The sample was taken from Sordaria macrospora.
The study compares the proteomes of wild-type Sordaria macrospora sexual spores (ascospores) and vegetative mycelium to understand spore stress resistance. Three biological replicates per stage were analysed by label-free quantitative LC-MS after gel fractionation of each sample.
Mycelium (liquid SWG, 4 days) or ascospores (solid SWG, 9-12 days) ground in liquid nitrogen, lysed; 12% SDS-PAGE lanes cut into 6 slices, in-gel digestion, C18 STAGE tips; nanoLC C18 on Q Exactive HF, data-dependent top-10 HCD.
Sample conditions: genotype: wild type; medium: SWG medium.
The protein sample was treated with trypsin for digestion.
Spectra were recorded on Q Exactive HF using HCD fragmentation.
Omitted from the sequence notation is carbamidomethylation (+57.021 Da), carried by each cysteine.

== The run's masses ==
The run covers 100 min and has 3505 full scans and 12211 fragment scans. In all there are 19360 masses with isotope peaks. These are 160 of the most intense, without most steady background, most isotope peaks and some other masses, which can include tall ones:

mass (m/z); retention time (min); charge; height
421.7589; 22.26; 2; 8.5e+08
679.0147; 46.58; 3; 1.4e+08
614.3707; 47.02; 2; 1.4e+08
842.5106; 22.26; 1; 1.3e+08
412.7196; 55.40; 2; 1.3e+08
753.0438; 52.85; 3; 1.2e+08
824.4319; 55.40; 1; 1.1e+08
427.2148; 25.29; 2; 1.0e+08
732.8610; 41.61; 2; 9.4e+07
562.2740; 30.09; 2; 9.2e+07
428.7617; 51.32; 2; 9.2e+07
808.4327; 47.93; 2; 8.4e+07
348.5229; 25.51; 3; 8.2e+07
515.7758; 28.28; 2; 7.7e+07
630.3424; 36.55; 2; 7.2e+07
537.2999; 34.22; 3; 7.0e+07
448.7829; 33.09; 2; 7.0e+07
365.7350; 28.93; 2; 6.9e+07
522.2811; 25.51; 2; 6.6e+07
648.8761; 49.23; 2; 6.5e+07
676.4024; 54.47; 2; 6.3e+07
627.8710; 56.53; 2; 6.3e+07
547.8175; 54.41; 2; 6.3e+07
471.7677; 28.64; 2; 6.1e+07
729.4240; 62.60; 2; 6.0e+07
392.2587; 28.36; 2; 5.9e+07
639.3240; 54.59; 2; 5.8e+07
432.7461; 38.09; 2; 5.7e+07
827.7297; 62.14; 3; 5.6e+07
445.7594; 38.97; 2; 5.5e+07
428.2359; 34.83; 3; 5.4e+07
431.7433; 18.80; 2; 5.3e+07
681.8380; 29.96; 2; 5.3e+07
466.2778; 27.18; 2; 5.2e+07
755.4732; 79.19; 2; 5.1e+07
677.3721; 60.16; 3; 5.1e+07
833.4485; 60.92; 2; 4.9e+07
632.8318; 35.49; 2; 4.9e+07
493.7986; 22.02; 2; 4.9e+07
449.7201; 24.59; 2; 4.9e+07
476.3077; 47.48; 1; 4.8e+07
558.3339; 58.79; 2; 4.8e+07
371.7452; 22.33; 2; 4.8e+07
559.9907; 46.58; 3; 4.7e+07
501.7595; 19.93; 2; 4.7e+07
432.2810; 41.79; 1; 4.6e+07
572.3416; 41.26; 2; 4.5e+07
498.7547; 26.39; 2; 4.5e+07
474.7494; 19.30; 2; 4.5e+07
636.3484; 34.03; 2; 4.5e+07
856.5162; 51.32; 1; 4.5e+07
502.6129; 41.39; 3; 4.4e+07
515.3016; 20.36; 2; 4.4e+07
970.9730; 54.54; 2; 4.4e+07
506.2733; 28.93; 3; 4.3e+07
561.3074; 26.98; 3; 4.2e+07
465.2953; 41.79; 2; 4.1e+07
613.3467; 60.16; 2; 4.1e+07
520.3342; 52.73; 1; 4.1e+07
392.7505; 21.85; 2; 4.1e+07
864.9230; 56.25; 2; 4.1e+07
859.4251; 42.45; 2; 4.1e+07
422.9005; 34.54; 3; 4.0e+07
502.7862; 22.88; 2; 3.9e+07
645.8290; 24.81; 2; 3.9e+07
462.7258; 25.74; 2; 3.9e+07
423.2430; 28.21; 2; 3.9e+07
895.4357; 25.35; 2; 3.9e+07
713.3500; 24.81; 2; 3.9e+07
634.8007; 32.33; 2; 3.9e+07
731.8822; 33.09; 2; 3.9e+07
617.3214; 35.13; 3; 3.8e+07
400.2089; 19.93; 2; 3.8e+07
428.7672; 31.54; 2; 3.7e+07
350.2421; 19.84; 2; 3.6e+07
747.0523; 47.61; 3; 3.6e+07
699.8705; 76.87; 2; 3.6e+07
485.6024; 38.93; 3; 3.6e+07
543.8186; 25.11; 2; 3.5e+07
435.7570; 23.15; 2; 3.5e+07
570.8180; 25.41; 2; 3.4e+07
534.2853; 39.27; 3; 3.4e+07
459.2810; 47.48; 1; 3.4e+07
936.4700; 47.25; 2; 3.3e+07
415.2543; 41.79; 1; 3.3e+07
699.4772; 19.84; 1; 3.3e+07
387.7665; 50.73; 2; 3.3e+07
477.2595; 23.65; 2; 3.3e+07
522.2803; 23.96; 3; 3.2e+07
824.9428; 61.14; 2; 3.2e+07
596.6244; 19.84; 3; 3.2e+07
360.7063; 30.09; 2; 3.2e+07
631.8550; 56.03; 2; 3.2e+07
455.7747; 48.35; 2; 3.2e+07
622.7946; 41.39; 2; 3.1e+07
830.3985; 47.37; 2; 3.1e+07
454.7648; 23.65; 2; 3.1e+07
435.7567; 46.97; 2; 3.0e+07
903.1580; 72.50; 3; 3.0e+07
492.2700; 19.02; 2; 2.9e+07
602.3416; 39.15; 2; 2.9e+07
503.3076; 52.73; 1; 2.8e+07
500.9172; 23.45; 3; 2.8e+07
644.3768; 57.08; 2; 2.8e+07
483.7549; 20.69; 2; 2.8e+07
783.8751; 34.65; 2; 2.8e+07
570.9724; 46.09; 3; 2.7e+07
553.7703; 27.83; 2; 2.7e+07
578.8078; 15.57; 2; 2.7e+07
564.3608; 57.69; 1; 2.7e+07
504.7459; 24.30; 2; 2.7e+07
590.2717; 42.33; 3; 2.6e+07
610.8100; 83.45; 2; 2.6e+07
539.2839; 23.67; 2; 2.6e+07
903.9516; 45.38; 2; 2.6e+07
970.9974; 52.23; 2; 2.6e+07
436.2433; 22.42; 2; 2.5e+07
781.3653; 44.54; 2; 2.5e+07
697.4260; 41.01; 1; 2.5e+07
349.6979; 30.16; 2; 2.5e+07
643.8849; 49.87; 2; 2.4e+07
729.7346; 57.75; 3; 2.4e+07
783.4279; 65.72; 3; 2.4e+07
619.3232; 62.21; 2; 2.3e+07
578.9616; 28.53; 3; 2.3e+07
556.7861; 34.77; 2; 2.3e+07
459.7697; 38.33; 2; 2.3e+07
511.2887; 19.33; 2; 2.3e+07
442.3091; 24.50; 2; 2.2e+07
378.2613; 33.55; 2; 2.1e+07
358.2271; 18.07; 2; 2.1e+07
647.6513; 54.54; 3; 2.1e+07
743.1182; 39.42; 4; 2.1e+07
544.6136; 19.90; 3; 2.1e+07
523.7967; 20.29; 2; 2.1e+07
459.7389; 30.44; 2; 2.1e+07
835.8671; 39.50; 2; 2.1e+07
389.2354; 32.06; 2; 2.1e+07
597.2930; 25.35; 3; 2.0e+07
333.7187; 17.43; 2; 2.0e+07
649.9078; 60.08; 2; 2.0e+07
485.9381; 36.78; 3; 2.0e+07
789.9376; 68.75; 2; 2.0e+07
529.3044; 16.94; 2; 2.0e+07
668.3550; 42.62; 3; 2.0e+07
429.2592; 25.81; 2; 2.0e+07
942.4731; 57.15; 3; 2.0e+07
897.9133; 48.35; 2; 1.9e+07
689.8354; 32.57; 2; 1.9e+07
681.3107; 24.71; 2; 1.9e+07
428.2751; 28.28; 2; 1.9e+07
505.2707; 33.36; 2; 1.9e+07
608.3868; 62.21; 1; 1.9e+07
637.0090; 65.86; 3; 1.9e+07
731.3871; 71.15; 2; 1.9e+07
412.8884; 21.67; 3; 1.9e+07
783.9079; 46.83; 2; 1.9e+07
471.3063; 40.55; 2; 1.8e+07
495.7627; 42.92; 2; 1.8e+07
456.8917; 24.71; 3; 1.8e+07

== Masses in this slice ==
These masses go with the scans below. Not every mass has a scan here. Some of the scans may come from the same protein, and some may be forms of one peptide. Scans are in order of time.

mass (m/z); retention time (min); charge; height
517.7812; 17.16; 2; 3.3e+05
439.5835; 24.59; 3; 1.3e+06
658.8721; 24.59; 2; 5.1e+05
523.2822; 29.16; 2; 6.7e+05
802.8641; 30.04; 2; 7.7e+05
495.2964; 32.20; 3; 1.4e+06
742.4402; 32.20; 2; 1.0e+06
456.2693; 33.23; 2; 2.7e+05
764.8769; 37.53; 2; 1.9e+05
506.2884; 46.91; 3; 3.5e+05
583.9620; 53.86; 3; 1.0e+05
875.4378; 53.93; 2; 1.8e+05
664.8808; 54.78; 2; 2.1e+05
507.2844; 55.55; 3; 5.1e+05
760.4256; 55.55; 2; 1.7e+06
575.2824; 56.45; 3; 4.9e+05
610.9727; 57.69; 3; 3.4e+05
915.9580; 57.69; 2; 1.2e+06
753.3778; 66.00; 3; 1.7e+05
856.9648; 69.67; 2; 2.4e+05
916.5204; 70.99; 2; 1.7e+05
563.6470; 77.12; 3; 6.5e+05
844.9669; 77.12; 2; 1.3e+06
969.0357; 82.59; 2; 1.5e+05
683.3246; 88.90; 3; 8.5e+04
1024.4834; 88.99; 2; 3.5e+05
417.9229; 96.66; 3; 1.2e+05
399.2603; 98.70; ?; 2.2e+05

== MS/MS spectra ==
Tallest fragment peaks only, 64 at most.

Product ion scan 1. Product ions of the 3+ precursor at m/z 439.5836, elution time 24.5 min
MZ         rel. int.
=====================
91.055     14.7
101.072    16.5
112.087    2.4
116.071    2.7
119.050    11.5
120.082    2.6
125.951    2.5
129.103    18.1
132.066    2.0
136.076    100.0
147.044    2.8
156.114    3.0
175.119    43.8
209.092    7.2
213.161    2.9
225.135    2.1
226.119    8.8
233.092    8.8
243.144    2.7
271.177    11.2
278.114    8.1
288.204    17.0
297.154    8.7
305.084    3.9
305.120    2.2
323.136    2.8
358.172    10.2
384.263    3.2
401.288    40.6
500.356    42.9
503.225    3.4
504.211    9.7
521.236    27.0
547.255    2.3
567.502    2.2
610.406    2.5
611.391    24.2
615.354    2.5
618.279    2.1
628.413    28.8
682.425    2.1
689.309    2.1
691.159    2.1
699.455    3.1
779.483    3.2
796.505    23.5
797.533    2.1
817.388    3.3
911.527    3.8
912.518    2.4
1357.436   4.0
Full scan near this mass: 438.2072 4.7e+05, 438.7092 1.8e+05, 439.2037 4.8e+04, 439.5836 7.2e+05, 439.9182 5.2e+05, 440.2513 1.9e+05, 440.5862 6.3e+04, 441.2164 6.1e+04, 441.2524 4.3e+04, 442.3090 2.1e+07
Peak identities:
175.119  y1+ +R
288.204  y2+ +L
401.288  y3+ +L
500.356  y4+ +V
628.413  y5+ +Q
699.455  y6+ +A
796.505  y7+ +P
911.527  y8+ +D
278.114  b2+ +YN
521.236  b4+ +KD
817.388  b7+ +PAQ
271.177  y2-NH3+
384.263  y3-NH3+
611.391  y5-NH3+
682.425  y6-NH3+
779.483  y7-NH3+
503.225  b4-H2O+
504.211  b4-NH3+
213.161  int VL
243.144  int NK
297.154  int PAQ
358.172  int NKD
101.072  imm(Q)
112.087  imm(R-NH3)
136.076  imm(Y)
Candidate: YNKDPAQVLLR [99%]
From: NADP-dependent oxidoreductase domain-containing protein (SMACR_04649, A0A8S8ZGR5)

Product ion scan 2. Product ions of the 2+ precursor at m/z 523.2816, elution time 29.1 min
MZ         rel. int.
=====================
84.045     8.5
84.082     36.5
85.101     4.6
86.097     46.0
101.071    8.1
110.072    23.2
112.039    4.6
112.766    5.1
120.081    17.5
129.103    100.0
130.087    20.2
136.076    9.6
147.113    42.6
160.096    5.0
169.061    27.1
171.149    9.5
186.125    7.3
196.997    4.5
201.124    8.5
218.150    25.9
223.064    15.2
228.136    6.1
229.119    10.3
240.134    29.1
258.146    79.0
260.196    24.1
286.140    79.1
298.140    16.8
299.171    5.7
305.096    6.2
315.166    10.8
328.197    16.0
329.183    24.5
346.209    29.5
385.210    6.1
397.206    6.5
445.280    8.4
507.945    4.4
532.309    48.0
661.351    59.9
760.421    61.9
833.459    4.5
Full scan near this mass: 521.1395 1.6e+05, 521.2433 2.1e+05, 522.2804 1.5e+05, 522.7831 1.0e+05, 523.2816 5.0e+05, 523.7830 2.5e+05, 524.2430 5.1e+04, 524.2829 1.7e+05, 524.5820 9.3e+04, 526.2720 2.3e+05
Peak identities:
147.113  y1+ +K
218.150  y2+ +A
346.209  y3+ +Q
445.280  y4+ +V
532.309  y5+ +S
661.351  y6+ +E
760.421  y7+ +V
286.140  b3+ +[Acetyl]-SGV
385.210  b4+ +V
129.103  y1-H2O+
130.087  y1-NH3+
201.124  y2-NH3+
328.197  y3-H2O+
329.183  y3-NH3+
169.061  b2-H2O+
258.146  a3+
228.136  int VQ
229.119  int VE
299.171  int VQA
315.166  int SVQ
84.045  imm(E-H2O)
84.082  imm(K-NH3)
101.071  imm(Q)
Candidate: [Acetyl]-SGVVESVQAK [99%]
From: Outer spore wall protein RRT8 (SMACR_05432, A0A8S8ZLX4)

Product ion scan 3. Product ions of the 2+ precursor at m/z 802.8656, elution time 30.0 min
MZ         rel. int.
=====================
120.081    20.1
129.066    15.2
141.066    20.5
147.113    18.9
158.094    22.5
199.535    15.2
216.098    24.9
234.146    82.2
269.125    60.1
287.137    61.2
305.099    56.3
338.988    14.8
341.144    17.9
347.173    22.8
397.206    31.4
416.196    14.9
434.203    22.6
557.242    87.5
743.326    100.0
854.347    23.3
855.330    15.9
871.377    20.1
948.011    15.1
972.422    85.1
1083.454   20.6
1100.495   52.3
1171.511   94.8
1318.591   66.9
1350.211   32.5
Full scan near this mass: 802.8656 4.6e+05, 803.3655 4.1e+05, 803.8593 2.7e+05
Peak identities:
147.113  y1+ +K
234.146  y2+ +S
397.206  y3+ +Y
557.242  y4+ +C
743.326  y5+ +W
871.377  y6+ +Q
972.422  y7+ +T
1100.495  y8+ +Q
1171.511  y9+ +A
1318.591  y10+ +F
287.137  b3+ +ASQ
434.203  b4+ +F
854.347  y6-NH3+
1083.454  y8-NH3+
141.066  b2-H2O+
269.125  b3-H2O+
416.196  b4-H2O+
216.098  int SQ
347.173  int QFA
120.081  imm(F)
Candidate: ASQFAQTQWCYSK [99%]
From: Fumarylacetoacetase-like C-terminal domain-containing protein (SMACR_01852, A0A8S9A0D3)

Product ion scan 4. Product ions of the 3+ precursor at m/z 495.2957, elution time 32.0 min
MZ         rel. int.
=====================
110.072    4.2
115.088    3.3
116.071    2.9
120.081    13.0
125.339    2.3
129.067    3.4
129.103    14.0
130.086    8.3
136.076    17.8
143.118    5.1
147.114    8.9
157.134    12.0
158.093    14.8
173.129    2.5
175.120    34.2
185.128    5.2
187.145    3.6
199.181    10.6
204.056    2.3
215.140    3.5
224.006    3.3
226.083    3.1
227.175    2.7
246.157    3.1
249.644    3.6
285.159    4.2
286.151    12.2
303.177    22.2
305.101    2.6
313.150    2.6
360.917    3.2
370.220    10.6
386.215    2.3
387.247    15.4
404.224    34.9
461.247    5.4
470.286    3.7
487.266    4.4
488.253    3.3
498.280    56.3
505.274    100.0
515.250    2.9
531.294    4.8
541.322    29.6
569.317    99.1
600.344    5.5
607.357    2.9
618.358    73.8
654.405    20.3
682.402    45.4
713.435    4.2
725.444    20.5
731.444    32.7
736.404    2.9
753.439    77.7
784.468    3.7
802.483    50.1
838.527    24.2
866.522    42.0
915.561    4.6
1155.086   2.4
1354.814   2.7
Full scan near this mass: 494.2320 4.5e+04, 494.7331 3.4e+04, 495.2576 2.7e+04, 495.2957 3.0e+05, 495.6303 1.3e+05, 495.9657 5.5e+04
Peak identities:
175.120  y1+ +R
246.157  y2+ +A
303.177  y3+ +G
404.224  y4+ +T
505.274  y5+ +T
618.358  y6+ +L
731.444  y7+ +L
802.483  y8+ +A
915.561  y9+ +I
370.220  b3+ +RVN
498.280  b4+ +Q
249.644  b4++
569.317  b5+ +A
285.159  b5++
682.402  b6+ +I
753.439  b7+ +A
866.522  b8+ +L
158.093  y1-NH3+
286.151  y3-NH3+
386.215  y4-H2O+
487.266  y5-H2O+
488.253  y5-NH3+
600.344  y6-H2O+
713.435  y7-H2O+
784.468  y8-H2O+
470.286  a4+
541.322  a5+
654.405  a6+
725.444  a7+
838.527  a8+
129.067  int GA
157.134  int AI-CO
185.128  int AI
187.145  int LT-CO
199.181  int LL-CO
215.140  int LT
227.175  int LL
Candidate: RVNQAIALLTTGAR [99%]
From: Small ribosomal subunit protein uS7 domain-containing protein (SMACR_08178, A0A8S8ZMV6)

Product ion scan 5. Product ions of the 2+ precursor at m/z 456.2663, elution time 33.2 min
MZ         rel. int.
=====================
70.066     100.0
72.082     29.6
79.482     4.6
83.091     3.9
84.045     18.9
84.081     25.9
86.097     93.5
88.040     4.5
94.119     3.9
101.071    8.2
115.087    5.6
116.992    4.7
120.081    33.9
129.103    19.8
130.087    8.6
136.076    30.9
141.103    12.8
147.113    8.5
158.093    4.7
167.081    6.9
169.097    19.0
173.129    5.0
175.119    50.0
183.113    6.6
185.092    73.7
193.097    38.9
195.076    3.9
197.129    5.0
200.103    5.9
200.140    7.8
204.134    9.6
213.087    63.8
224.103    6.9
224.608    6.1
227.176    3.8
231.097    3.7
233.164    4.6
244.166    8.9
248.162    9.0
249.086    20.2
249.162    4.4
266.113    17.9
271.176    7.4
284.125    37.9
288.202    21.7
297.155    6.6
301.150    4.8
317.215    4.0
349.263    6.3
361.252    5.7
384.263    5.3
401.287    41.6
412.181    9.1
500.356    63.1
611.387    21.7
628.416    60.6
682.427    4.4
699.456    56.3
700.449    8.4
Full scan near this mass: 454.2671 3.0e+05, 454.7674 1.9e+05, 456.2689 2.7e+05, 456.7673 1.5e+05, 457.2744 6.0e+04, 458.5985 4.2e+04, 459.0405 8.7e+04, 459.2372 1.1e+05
Against scan 1, this peptide measures about 405.21 Da lighter. The peaks in common include scan 1's y1+, y2+, y3+, y4+, y5+ and y6+. Shifted by that mass: that scan's b7+ to 412.181 (b4+ here).
Peak identities:
175.119  y1+ +R
288.202  y2+ +L
401.287  y3+ +L
500.356  y4+ +V
628.416  y5+ +Q
699.456  y6+ +A
213.087  b2+ +DP
284.125  b3+ +A
412.181  b4+ +Q
158.093  y1-NH3+
271.176  y2-NH3+
384.263  y3-NH3+
611.387  y5-NH3+
682.427  y6-NH3+
195.076  b2-H2O+
266.113  b3-H2O+
88.040  a1+
185.092  a2+
141.103  int PA-CO
169.097  int PA
200.103  int AQ
227.176  int LL
297.155  int PAQ
70.066  imm(P)
72.082  imm(V)
84.045  imm(Q-NH3)
86.097  imm(L/I)
101.071  imm(Q)
Candidate: DPAQVLLR [90%]
From: NADP-dependent oxidoreductase domain-containing protein (SMACR_04649, A0A8S8ZGR5)

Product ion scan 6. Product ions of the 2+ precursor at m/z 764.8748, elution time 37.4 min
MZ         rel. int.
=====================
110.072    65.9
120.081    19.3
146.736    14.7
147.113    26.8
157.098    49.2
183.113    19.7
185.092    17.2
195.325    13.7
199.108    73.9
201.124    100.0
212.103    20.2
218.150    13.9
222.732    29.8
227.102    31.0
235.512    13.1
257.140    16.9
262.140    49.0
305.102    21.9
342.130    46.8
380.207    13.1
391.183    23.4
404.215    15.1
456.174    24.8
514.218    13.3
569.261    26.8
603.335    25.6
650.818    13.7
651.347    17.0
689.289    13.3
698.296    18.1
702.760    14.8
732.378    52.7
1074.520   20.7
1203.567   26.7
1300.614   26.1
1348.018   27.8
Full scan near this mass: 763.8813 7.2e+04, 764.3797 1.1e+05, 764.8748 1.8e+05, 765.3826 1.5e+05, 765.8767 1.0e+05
Peak identities:
147.113  y1+ +K
262.140  y2+ +D
391.183  y3+ +E
603.335  y5+ +LV
732.378  y6+ +E
1074.520  y9+ +DNI
1203.567  y10+ +E
1300.614  y11+ +P
650.818  y11++
201.124  a2+
342.130  int PED
456.174  int PEDN
698.296  int PEDNIE
Candidate: EVPEDNIELVEDK [99%]
From: Translation machinery-associated protein 22 (SMACR_00465, A0A8S9A0H2)

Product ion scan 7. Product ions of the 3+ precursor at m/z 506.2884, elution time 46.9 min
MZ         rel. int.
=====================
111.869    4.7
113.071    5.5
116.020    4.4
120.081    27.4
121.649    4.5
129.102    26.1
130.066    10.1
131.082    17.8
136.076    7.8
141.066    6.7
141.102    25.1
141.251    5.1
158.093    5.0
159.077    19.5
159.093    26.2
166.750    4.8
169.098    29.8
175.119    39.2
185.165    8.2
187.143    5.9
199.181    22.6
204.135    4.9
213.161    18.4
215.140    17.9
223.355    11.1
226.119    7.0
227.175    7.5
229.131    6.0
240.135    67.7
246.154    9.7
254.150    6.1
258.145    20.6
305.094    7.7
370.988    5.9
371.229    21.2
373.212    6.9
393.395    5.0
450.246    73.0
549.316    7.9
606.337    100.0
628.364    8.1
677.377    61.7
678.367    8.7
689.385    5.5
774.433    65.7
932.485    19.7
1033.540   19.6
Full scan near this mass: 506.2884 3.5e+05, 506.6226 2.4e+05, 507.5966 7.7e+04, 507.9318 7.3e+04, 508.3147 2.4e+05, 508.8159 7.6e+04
Peak identities:
175.119  y1+ +R
246.154  y2+ +A
450.246  y4+ +GF
549.316  y5+ +V
606.337  y6+ +G
677.377  y7+ +A
774.433  y8+ +P
932.485  y10+ +GT
1033.540  y11+ +T
159.077  b2+ +GT
258.145  b3+ +V
371.229  b4+ +I
158.093  y1-NH3+
229.131  y2-NH3+
141.066  b2-H2O+
240.135  b3-H2O+
131.082  a2+
141.102  int PA-CO
169.098  int PA
185.165  int VI-CO
187.143  int IT-CO
199.181  int II-CO
213.161  int VI
215.140  int IT
226.119  int PAG
227.175  int II
120.081  imm(F)
Candidate: GTVIITGTPAGVGFAR [99%]
From: Fumarylacetoacetase-like C-terminal domain-containing protein (SMACR_01852, A0A8S9A0D3)

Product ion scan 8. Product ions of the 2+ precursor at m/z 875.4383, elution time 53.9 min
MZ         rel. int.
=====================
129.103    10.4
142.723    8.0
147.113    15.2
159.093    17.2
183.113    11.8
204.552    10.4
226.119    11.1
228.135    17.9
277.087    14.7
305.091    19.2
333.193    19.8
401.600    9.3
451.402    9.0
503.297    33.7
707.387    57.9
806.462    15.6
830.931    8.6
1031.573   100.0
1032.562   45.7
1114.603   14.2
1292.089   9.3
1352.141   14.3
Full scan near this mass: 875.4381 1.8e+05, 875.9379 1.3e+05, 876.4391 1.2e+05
Peak identities:
147.113  y1+ +K
333.193  y2+ +W
503.297  y4+ +GL
707.387  y6+ +GF
806.462  y7+ +V
1031.573  y9+ +PQ
228.135  b2+ +LN
129.103  y1-H2O+
1114.603  y10-CH4SO+
226.119  int PQ
277.087  int EM[Oxidation]
159.093  imm(W)
Candidate: LNSGAEM[Oxidation]PQVGFGLWK [90%]
From: NADP-dependent oxidoreductase domain-containing protein (SMACR_04649, A0A8S8ZGR5)

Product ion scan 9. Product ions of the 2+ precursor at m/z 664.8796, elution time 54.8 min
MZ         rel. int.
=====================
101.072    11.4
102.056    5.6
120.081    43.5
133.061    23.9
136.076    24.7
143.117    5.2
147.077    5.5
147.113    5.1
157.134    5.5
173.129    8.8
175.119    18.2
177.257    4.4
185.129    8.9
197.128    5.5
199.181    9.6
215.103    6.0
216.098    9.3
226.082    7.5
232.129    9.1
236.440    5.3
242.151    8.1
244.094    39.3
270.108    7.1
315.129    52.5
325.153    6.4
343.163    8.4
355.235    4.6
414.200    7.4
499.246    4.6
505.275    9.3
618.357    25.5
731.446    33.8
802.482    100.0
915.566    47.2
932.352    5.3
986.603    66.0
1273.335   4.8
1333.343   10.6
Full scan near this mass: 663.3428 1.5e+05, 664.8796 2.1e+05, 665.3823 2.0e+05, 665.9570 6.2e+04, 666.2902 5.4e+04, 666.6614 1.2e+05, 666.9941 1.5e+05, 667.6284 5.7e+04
Against scan 4, this peptide measures about 155.12 Da lighter. Recurring here: that scan's y1+, y5+, y6+, y7+, y8+ and y9+. Shifted by that mass: that scan's b3+ to 215.103 (b2+ here), b4+ to 343.163 (b3+ here), b5+ to 414.200 (b4+ here).
Peak identities:
175.119  y1+ +R
505.275  y5+
618.357  y6+ +L
731.446  y7+ +L
802.482  y8+ +A
915.566  y9+ +I
986.603  y10+ +A
215.103  b2+ +VN[Deamidated]
343.163  b3+ +Q
414.200  b4+ +A
325.153  b3-H2O+
157.134  int AI-CO
185.129  int AI
216.098  int N[Deamidated]Q-CO
244.094  int N[Deamidated]Q
315.129  int N[Deamidated]QA
101.072  imm(Q)
Candidate: VN[Deamidated]QAIALLTTGAR [98%]
From: Small ribosomal subunit protein uS7 domain-containing protein (SMACR_08178, A0A8S8ZMV6)

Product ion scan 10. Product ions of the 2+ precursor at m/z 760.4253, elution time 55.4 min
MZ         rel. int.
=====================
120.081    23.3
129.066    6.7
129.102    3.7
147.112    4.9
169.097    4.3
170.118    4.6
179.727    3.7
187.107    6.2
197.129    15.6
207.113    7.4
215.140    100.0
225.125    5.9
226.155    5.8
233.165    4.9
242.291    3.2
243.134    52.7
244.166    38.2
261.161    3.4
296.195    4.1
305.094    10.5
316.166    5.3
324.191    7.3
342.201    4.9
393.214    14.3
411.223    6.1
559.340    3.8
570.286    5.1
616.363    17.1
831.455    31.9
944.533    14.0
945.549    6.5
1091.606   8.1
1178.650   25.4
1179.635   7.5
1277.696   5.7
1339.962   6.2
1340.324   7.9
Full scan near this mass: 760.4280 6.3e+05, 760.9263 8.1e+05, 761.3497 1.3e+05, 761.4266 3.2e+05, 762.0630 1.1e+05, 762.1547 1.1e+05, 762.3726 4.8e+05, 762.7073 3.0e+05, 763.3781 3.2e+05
Peak identities:
147.112  y1+ +K
244.166  y2+ +P
559.340  y5+ +TTL
616.363  y6+ +G
831.455  y8+ +SQ
944.533  y9+ +L
1091.606  y10+ +F
1178.650  y11+ +S
1277.696  y12+ +V
243.134  b2+ +EI
342.201  b3+ +V
129.102  y1-H2O+
226.155  y2-H2O+
225.125  b2-H2O+
324.191  b3-H2O+
411.223  b4-H2O+
215.140  a2+
169.097  int VS-H2O
187.107  int VS
233.165  int FL-CO
261.161  int FL
120.081  imm(F)
Candidate: EIVSFLSQGTTLPK [99%]
From: Fumarylacetoacetase-like C-terminal domain-containing protein (SMACR_01852, A0A8S9A0D3)

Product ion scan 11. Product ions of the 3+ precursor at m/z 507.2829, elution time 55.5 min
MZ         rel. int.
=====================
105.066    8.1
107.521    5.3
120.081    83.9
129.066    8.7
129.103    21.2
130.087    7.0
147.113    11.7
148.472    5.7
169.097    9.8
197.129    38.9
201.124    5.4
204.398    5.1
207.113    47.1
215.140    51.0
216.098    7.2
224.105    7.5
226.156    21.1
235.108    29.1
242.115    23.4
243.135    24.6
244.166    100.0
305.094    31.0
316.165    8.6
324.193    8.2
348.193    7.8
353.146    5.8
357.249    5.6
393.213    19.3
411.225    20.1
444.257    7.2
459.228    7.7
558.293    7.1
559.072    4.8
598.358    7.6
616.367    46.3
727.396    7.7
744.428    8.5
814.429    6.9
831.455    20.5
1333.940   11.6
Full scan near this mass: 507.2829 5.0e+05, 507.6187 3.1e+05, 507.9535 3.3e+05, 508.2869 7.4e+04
The same neutral mass as scan 10, at another charge and at about the same time. The peaks in common include scan 10's b2+, y1+, y2+, y6+ and y8+.
Peak identities:
147.113  y1+ +K
244.166  y2+ +P
357.249  y3+ +L
616.367  y6+ +GTT
744.428  y7+ +Q
831.455  y8+ +S
243.135  b2+ +EI
129.103  y1-H2O+
130.087  y1-NH3+
226.156  y2-H2O+
598.358  y6-H2O+
727.396  y7-NH3+
814.429  y8-NH3+
324.193  b3-H2O+
411.225  b4-H2O+
558.293  b5-H2O+
215.140  a2+
201.124  int LS
207.113  int SF-CO
216.098  int SQ
235.108  int SF
348.193  int SFL
120.081  imm(F)
Candidate: EIVSFLSQGTTLPK [99%]
From: Fumarylacetoacetase-like C-terminal domain-containing protein (SMACR_01852, A0A8S9A0D3)

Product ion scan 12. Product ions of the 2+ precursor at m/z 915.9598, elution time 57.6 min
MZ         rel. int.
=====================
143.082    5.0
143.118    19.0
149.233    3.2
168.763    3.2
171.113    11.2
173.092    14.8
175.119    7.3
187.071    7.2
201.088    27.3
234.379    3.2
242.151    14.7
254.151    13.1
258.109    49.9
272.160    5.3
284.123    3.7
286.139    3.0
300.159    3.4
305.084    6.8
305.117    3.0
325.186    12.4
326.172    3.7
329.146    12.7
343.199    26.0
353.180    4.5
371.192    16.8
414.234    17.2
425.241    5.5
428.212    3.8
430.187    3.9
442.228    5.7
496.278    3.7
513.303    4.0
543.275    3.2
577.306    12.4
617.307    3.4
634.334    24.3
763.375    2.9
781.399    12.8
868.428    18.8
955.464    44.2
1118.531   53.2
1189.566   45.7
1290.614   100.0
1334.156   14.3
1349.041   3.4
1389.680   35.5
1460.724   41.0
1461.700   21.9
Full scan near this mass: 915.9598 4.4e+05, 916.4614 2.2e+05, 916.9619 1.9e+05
Peak identities:
175.119  y1+ +R
577.306  y5+
634.334  y6+ +G
781.399  y7+ +F
868.428  y8+ +S
955.464  y9+ +S
1118.531  y10+ +Y
1189.566  y11+ +A
1290.614  y12+ +T
1389.680  y13+ +V
1460.724  y14+ +A
201.088  b2+ +AE
258.109  b3+ +G
371.192  b4+ +I
442.228  b5+ +A
617.307  y6-NH3+
763.375  y7-H2O+
353.180  b4-H2O+
173.092  a2+
343.199  a4+
414.234  a5+
143.118  int GI-CO
171.113  int GI
187.071  int EG
242.151  int GIA
254.151  int AVT-H2O
272.160  int AVT
Candidate: AEGIAVTAYSSFGPASFR [99%]
From: NADP-dependent oxidoreductase domain-containing protein (SMACR_04649, A0A8S8ZGR5)

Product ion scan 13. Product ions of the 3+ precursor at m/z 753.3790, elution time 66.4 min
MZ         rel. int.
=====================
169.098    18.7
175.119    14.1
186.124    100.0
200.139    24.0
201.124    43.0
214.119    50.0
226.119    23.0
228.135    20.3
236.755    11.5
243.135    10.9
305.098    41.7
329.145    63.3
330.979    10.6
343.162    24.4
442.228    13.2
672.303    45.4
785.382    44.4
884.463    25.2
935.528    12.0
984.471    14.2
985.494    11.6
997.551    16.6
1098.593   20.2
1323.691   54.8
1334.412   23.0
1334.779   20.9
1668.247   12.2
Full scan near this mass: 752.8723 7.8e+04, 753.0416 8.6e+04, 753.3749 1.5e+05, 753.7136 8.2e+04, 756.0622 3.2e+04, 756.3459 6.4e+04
Peak identities: -
Candidate: not identified

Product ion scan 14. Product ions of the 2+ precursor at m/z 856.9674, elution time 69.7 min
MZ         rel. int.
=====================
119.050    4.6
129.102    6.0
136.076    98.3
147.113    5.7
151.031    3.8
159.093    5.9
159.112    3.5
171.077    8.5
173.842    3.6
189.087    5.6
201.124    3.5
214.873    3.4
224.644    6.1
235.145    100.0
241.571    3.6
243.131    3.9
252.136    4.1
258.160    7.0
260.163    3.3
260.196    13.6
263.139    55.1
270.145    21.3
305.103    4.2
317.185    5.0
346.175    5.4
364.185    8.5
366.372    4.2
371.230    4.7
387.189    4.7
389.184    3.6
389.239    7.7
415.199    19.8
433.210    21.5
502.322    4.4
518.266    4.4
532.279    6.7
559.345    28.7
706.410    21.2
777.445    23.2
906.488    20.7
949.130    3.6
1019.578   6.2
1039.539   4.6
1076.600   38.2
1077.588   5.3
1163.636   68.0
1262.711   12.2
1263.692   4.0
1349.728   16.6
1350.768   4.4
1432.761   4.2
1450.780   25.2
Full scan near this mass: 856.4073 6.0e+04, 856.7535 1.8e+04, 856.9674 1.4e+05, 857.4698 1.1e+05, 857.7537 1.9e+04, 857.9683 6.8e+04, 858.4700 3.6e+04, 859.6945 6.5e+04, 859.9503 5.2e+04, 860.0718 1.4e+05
Peak identities:
147.113  y1+ +K
260.196  y2+ +L
389.239  y3+ +E
502.322  y4+ +L
559.345  y5+ +G
706.410  y6+ +F
777.445  y7+ +A
906.488  y8+ +E
1019.578  y9+ +L
1076.600  y10+ +G
1163.636  y11+ +S
1262.711  y12+ +V
1349.728  y13+ +S
1450.780  y14+ +T
263.139  b2+ +YV
364.185  b3+ +T
129.102  y1-H2O+
371.230  y3-H2O+
1432.761  y14-H2O+
346.175  b3-H2O+
433.210  b4-H2O+
532.279  b5-H2O+
235.145  a2+
171.077  int TS-H2O
189.087  int TS
201.124  int VT
243.131  int LE
387.189  int SGLE
136.076  imm(Y)
Candidate: YVTSVSGLEAFGLELK [90%]
From: Translation machinery-associated protein 22 (SMACR_00465, A0A8S9A0H2)

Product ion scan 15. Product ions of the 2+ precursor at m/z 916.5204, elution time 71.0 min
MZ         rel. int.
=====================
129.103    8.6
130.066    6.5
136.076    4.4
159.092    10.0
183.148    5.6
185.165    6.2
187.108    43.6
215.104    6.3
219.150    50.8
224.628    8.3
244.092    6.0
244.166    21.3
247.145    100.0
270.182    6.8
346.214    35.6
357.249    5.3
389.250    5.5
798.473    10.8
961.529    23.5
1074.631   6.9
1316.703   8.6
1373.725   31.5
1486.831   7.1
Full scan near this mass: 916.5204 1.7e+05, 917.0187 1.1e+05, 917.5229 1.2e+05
Peak identities:
244.166  y2+ +PK
357.249  y3+ +L
798.473  y8+
961.529  y9+ +Y
1074.631  y10+ +I
1316.703  y13+ +GGQ
1373.725  y14+ +G
1486.831  y15+ +I
247.145  b2+ +VF
346.214  b3+ +V
129.103  y1-H2O+
219.150  a2+
270.182  int VIG
136.076  imm(Y)
Candidate: VFVIGGGQIYGAALELPK [99%]
From: Dihydrofolate reductase (SMACR_00145, A0A8S8ZHK4)

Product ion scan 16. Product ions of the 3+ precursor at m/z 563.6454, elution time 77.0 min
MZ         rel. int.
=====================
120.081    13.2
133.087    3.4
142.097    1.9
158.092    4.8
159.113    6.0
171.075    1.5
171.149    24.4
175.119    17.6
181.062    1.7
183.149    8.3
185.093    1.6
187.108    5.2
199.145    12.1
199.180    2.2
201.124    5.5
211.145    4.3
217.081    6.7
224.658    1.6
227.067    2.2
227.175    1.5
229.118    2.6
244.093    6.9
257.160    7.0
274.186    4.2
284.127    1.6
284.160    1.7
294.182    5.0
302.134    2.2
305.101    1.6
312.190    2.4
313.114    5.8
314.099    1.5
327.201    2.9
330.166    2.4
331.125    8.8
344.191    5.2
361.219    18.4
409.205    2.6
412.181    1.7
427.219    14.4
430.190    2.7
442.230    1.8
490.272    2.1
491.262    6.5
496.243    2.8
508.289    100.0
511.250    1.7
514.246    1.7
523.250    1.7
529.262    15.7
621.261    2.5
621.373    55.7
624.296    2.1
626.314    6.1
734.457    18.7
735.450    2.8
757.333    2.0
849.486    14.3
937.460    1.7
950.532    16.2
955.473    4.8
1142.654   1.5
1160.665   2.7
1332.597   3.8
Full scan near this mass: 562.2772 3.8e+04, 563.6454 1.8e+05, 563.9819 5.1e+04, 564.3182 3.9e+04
Peak identities:
175.119  y1+ +R
274.186  y2+ +V
361.219  y3+ +S
508.289  y4+ +F
621.373  y5+ +I
734.457  y6+ +L
849.486  y7+ +D
950.532  y8+ +T
1160.665  y10+ +PL
199.145  b2+ +VV
327.201  b3+ +Q
442.230  b4+ +D
529.262  b5+ +S
626.314  b6+ +P
955.473  b9+ +LTD
158.092  y1-NH3+
257.160  y2-NH3+
344.191  y3-NH3+
491.262  y4-NH3+
1142.654  y10-H2O+
511.250  b5-H2O+
937.460  b9-H2O+
171.149  a2+
159.113  int SV-CO
183.149  int PL-CO
185.093  int SP
187.108  int SV
199.180  int LI-CO
201.124  int DL-CO
211.145  int PL
217.081  int TD
227.175  int LI
229.118  int DL
244.093  int QD
294.182  int PLT-H2O
312.190  int PLT
313.114  int QDS-H2O
330.166  int LTD
331.125  int QDS
427.219  int PLTD
120.081  imm(F)
Candidate: VVQDSPLTDLIFSVR [99%]
From: Fumarylacetoacetase-like C-terminal domain-containing protein (SMACR_01852, A0A8S9A0D3)

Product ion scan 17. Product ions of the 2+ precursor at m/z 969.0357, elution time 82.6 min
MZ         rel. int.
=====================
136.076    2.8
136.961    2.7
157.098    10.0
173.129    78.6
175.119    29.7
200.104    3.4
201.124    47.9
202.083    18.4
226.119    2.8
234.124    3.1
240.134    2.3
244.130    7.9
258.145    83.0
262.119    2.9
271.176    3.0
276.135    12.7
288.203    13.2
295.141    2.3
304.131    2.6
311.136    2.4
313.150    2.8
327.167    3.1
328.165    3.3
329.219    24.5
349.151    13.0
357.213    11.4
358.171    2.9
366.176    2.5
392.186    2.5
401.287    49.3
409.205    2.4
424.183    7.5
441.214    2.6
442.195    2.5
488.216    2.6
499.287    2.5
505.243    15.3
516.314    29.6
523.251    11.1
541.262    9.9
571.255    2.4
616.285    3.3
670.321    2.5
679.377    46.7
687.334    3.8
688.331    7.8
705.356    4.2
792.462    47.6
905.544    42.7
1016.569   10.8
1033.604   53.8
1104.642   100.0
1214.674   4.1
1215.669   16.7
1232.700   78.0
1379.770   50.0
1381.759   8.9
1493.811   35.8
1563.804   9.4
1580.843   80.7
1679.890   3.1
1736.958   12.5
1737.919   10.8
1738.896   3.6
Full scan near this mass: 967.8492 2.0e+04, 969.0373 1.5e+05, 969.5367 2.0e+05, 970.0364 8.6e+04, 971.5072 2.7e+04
Peak identities:
175.119  y1+ +R
288.203  y2+ +L
401.287  y3+ +L
516.314  y4+ +D
679.377  y5+ +Y
792.462  y6+ +L
905.544  y7+ +L
1033.604  y8+ +Q
1104.642  y9+ +A
1232.700  y10+ +Q
1379.770  y11+ +F
1493.811  y12+ +N
1580.843  y13+ +S
201.124  b2+ +SI
258.145  b3+ +G
357.213  b4+ +V
705.356  b7+ +SNF
271.176  y2-NH3+
499.287  y4-NH3+
1016.569  y8-NH3+
1215.669  y10-NH3+
1563.804  y13-NH3+
240.134  b3-H2O+
541.262  b6-NH3+
688.331  b7-NH3+
173.129  a2+
329.219  a4+
157.098  int GV
200.104  int QA
202.083  int SN
226.119  int GVS-H2O
234.124  int NF-CO
244.130  int GVS
262.119  int NF
276.135  int FQ
328.165  int QAQ
349.151  int SNF
358.171  int GVSN
136.076  imm(Y)
Candidate: SIGVSNFQAQLLYDLLR [99%]
From: NADP-dependent oxidoreductase domain-containing protein (SMACR_04649, A0A8S8ZGR5)

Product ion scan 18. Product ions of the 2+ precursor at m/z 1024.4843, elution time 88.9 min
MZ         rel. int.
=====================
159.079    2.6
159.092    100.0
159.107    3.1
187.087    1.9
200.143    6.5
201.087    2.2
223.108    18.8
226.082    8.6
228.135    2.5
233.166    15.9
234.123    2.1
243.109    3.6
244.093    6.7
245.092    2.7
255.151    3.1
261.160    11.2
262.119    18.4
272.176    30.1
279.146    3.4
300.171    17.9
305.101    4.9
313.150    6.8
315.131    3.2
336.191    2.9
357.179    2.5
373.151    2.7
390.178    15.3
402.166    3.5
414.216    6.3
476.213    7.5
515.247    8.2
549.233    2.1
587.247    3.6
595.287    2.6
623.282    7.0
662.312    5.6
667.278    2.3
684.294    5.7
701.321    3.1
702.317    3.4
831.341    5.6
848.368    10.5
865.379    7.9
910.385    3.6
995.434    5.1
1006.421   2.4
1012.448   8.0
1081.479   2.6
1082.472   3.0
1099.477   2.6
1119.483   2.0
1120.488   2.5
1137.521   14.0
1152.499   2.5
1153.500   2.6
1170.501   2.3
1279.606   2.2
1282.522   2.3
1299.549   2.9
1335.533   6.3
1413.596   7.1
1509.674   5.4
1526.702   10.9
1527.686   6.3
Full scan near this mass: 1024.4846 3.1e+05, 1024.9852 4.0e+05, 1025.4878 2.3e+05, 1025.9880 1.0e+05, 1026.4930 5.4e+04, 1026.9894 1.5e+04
Peak identities:
223.108  y2+ +FG
336.191  y3+ +I
262.119  b2+ +FN
390.178  b3+ +Q
702.317  b6+ +PTN
865.379  b7+ +Y
1012.448  b8+ +F
1099.477  b9+ +S
1170.501  b10+ +A
1299.549  b11+ +E
1413.596  b12+ +N
1526.702  b13+ +L
245.092  b2-NH3+
373.151  b3-NH3+
848.368  b7-NH3+
995.434  b8-NH3+
1081.479  b9-H2O+
1082.472  b9-NH3+
1152.499  b10-H2O+
1153.500  b10-NH3+
1282.522  b11-NH3+
1509.674  b13-NH3+
234.123  a2+
201.087  int AE
226.082  int EN-H2O
228.135  int NL
233.166  int IF-CO
243.109  int NQ
244.093  int EN
261.160  int IF
272.176  int LW-CO
300.171  int LW
313.150  int PTN
315.131  int AEN
476.213  int PTNY
623.282  int PTNYF
159.092  imm(W)
Candidate: FNQPTNYFSAENLWIFG [99%]
From: NADP-dependent oxidoreductase domain-containing protein (SMACR_04649, A0A8S8ZGR5)

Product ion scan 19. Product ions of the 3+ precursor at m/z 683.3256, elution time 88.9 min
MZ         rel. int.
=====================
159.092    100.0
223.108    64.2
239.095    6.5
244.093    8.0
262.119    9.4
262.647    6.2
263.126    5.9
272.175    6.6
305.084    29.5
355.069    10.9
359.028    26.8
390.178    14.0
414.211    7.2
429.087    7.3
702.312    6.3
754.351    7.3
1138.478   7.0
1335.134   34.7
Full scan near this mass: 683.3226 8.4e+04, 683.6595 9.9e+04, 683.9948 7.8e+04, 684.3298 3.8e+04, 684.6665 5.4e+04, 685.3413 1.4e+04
Same neutral mass as scan 18, in a different charge state and at about the same time. Recurring here: that scan's b2+, b3+, b6+ and y2+.
Peak identities:
223.108  y2+ +FG
262.119  b2+ +FN
390.178  b3+ +Q
702.312  b6+ +PTN
244.093  int EN
414.211  int NLW
159.092  imm(W)
Candidate: FNQPTNYFSAENLWIFG [90%]
From: NADP-dependent oxidoreductase domain-containing protein (SMACR_04649, A0A8S8ZGR5)

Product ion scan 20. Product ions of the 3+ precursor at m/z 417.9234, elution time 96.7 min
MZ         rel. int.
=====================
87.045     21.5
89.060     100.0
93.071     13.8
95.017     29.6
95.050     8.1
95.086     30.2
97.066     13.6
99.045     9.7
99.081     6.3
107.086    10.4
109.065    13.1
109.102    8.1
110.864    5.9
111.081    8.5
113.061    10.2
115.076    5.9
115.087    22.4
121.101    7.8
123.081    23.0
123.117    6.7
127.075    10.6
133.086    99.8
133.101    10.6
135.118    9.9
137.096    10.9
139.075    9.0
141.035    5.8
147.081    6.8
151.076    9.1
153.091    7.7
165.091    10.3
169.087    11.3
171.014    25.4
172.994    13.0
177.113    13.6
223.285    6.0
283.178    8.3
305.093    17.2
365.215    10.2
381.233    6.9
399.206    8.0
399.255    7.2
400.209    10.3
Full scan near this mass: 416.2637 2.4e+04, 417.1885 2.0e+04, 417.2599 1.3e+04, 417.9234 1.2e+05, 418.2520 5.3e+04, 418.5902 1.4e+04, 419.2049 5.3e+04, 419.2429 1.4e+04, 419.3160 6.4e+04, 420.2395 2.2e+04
Peak identities: -
Candidate: unknown

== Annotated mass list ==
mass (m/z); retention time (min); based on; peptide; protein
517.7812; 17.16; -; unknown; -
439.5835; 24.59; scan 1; YNKDPAQVLLR; NADP-dependent oxidoreductase domain-containing protein (A0A8S8ZGR5)
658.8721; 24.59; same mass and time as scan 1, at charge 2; YNKDPAQVLLR; NADP-dependent oxidoreductase domain-containing protein (A0A8S8ZGR5)
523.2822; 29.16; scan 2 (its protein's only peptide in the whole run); [Acetyl]-SGVVESVQAK; Outer spore wall protein RRT8 (A0A8S8ZLX4) (rests on one peptide)
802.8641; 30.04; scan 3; ASQFAQTQWCYSK; Fumarylacetoacetase-like C-terminal domain-containing protein (A0A8S9A0D3)
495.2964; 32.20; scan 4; RVNQAIALLTTGAR; Small ribosomal subunit protein uS7 domain-containing protein (A0A8S8ZMV6)
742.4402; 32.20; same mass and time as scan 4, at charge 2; RVNQAIALLTTGAR; Small ribosomal subunit protein uS7 domain-containing protein (A0A8S8ZMV6)
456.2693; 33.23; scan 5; DPAQVLLR; NADP-dependent oxidoreductase domain-containing protein (A0A8S8ZGR5)
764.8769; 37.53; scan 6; EVPEDNIELVEDK; Translation machinery-associated protein 22 (A0A8S9A0H2)
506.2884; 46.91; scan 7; GTVIITGTPAGVGFAR; Fumarylacetoacetase-like C-terminal domain-containing protein (A0A8S9A0D3)
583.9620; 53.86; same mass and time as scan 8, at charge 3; LNSGAEM[Oxidation]PQVGFGLWK; NADP-dependent oxidoreductase domain-containing protein (A0A8S8ZGR5)
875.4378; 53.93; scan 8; LNSGAEM[Oxidation]PQVGFGLWK; NADP-dependent oxidoreductase domain-containing protein (A0A8S8ZGR5)
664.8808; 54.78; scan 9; VN[Deamidated]QAIALLTTGAR; Small ribosomal subunit protein uS7 domain-containing protein (A0A8S8ZMV6)
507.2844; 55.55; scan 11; EIVSFLSQGTTLPK; Fumarylacetoacetase-like C-terminal domain-containing protein (A0A8S9A0D3)
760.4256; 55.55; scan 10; EIVSFLSQGTTLPK; Fumarylacetoacetase-like C-terminal domain-containing protein (A0A8S9A0D3)
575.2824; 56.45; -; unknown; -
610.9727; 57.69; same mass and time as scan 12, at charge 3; AEGIAVTAYSSFGPASFR; NADP-dependent oxidoreductase domain-containing protein (A0A8S8ZGR5)
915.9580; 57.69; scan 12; AEGIAVTAYSSFGPASFR; NADP-dependent oxidoreductase domain-containing protein (A0A8S8ZGR5)
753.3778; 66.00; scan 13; unknown; -
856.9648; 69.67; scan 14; YVTSVSGLEAFGLELK; Translation machinery-associated protein 22 (A0A8S9A0H2)
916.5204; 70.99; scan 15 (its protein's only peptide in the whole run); VFVIGGGQIYGAALELPK; Dihydrofolate reductase (A0A8S8ZHK4) (rests on one peptide)
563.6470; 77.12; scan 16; VVQDSPLTDLIFSVR; Fumarylacetoacetase-like C-terminal domain-containing protein (A0A8S9A0D3)
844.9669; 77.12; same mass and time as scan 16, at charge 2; VVQDSPLTDLIFSVR; Fumarylacetoacetase-like C-terminal domain-containing protein (A0A8S9A0D3)
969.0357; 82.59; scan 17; SIGVSNFQAQLLYDLLR; NADP-dependent oxidoreductase domain-containing protein (A0A8S8ZGR5)
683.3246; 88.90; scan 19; FNQPTNYFSAENLWIFG; NADP-dependent oxidoreductase domain-containing protein (A0A8S8ZGR5)
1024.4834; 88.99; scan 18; FNQPTNYFSAENLWIFG; NADP-dependent oxidoreductase domain-containing protein (A0A8S8ZGR5)
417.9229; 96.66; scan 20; unknown; -
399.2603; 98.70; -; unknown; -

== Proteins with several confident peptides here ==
- Scans 1, 5, 8, 12, 17, 18 and 19: 6 peptides of NADP-dependent oxidoreductase domain-containing protein (SMACR_04649, A0A8S8ZGR5). These scans cover residues 118-133, 273-289, 317-334, 360-370 and 417-433 of its 433 residues.
- Scans 3, 7, 10, 11 and 16: 4 peptides of Fumarylacetoacetase-like C-terminal domain-containing protein (SMACR_01852, A0A8S9A0D3). These scans cover residues 169-181 and 216-260 of its 291 residues.
- Scans 4 and 9: 2 peptides of Small ribosomal subunit protein uS7 domain-containing protein (SMACR_08178, A0A8S8ZMV6). These scans cover residues 155-168 of its 213 residues.
- Scans 6 and 14: 2 peptides of Translation machinery-associated protein 22 (SMACR_00465, A0A8S9A0H2). These scans cover residues 106-121 and 167-179 of its 187 residues.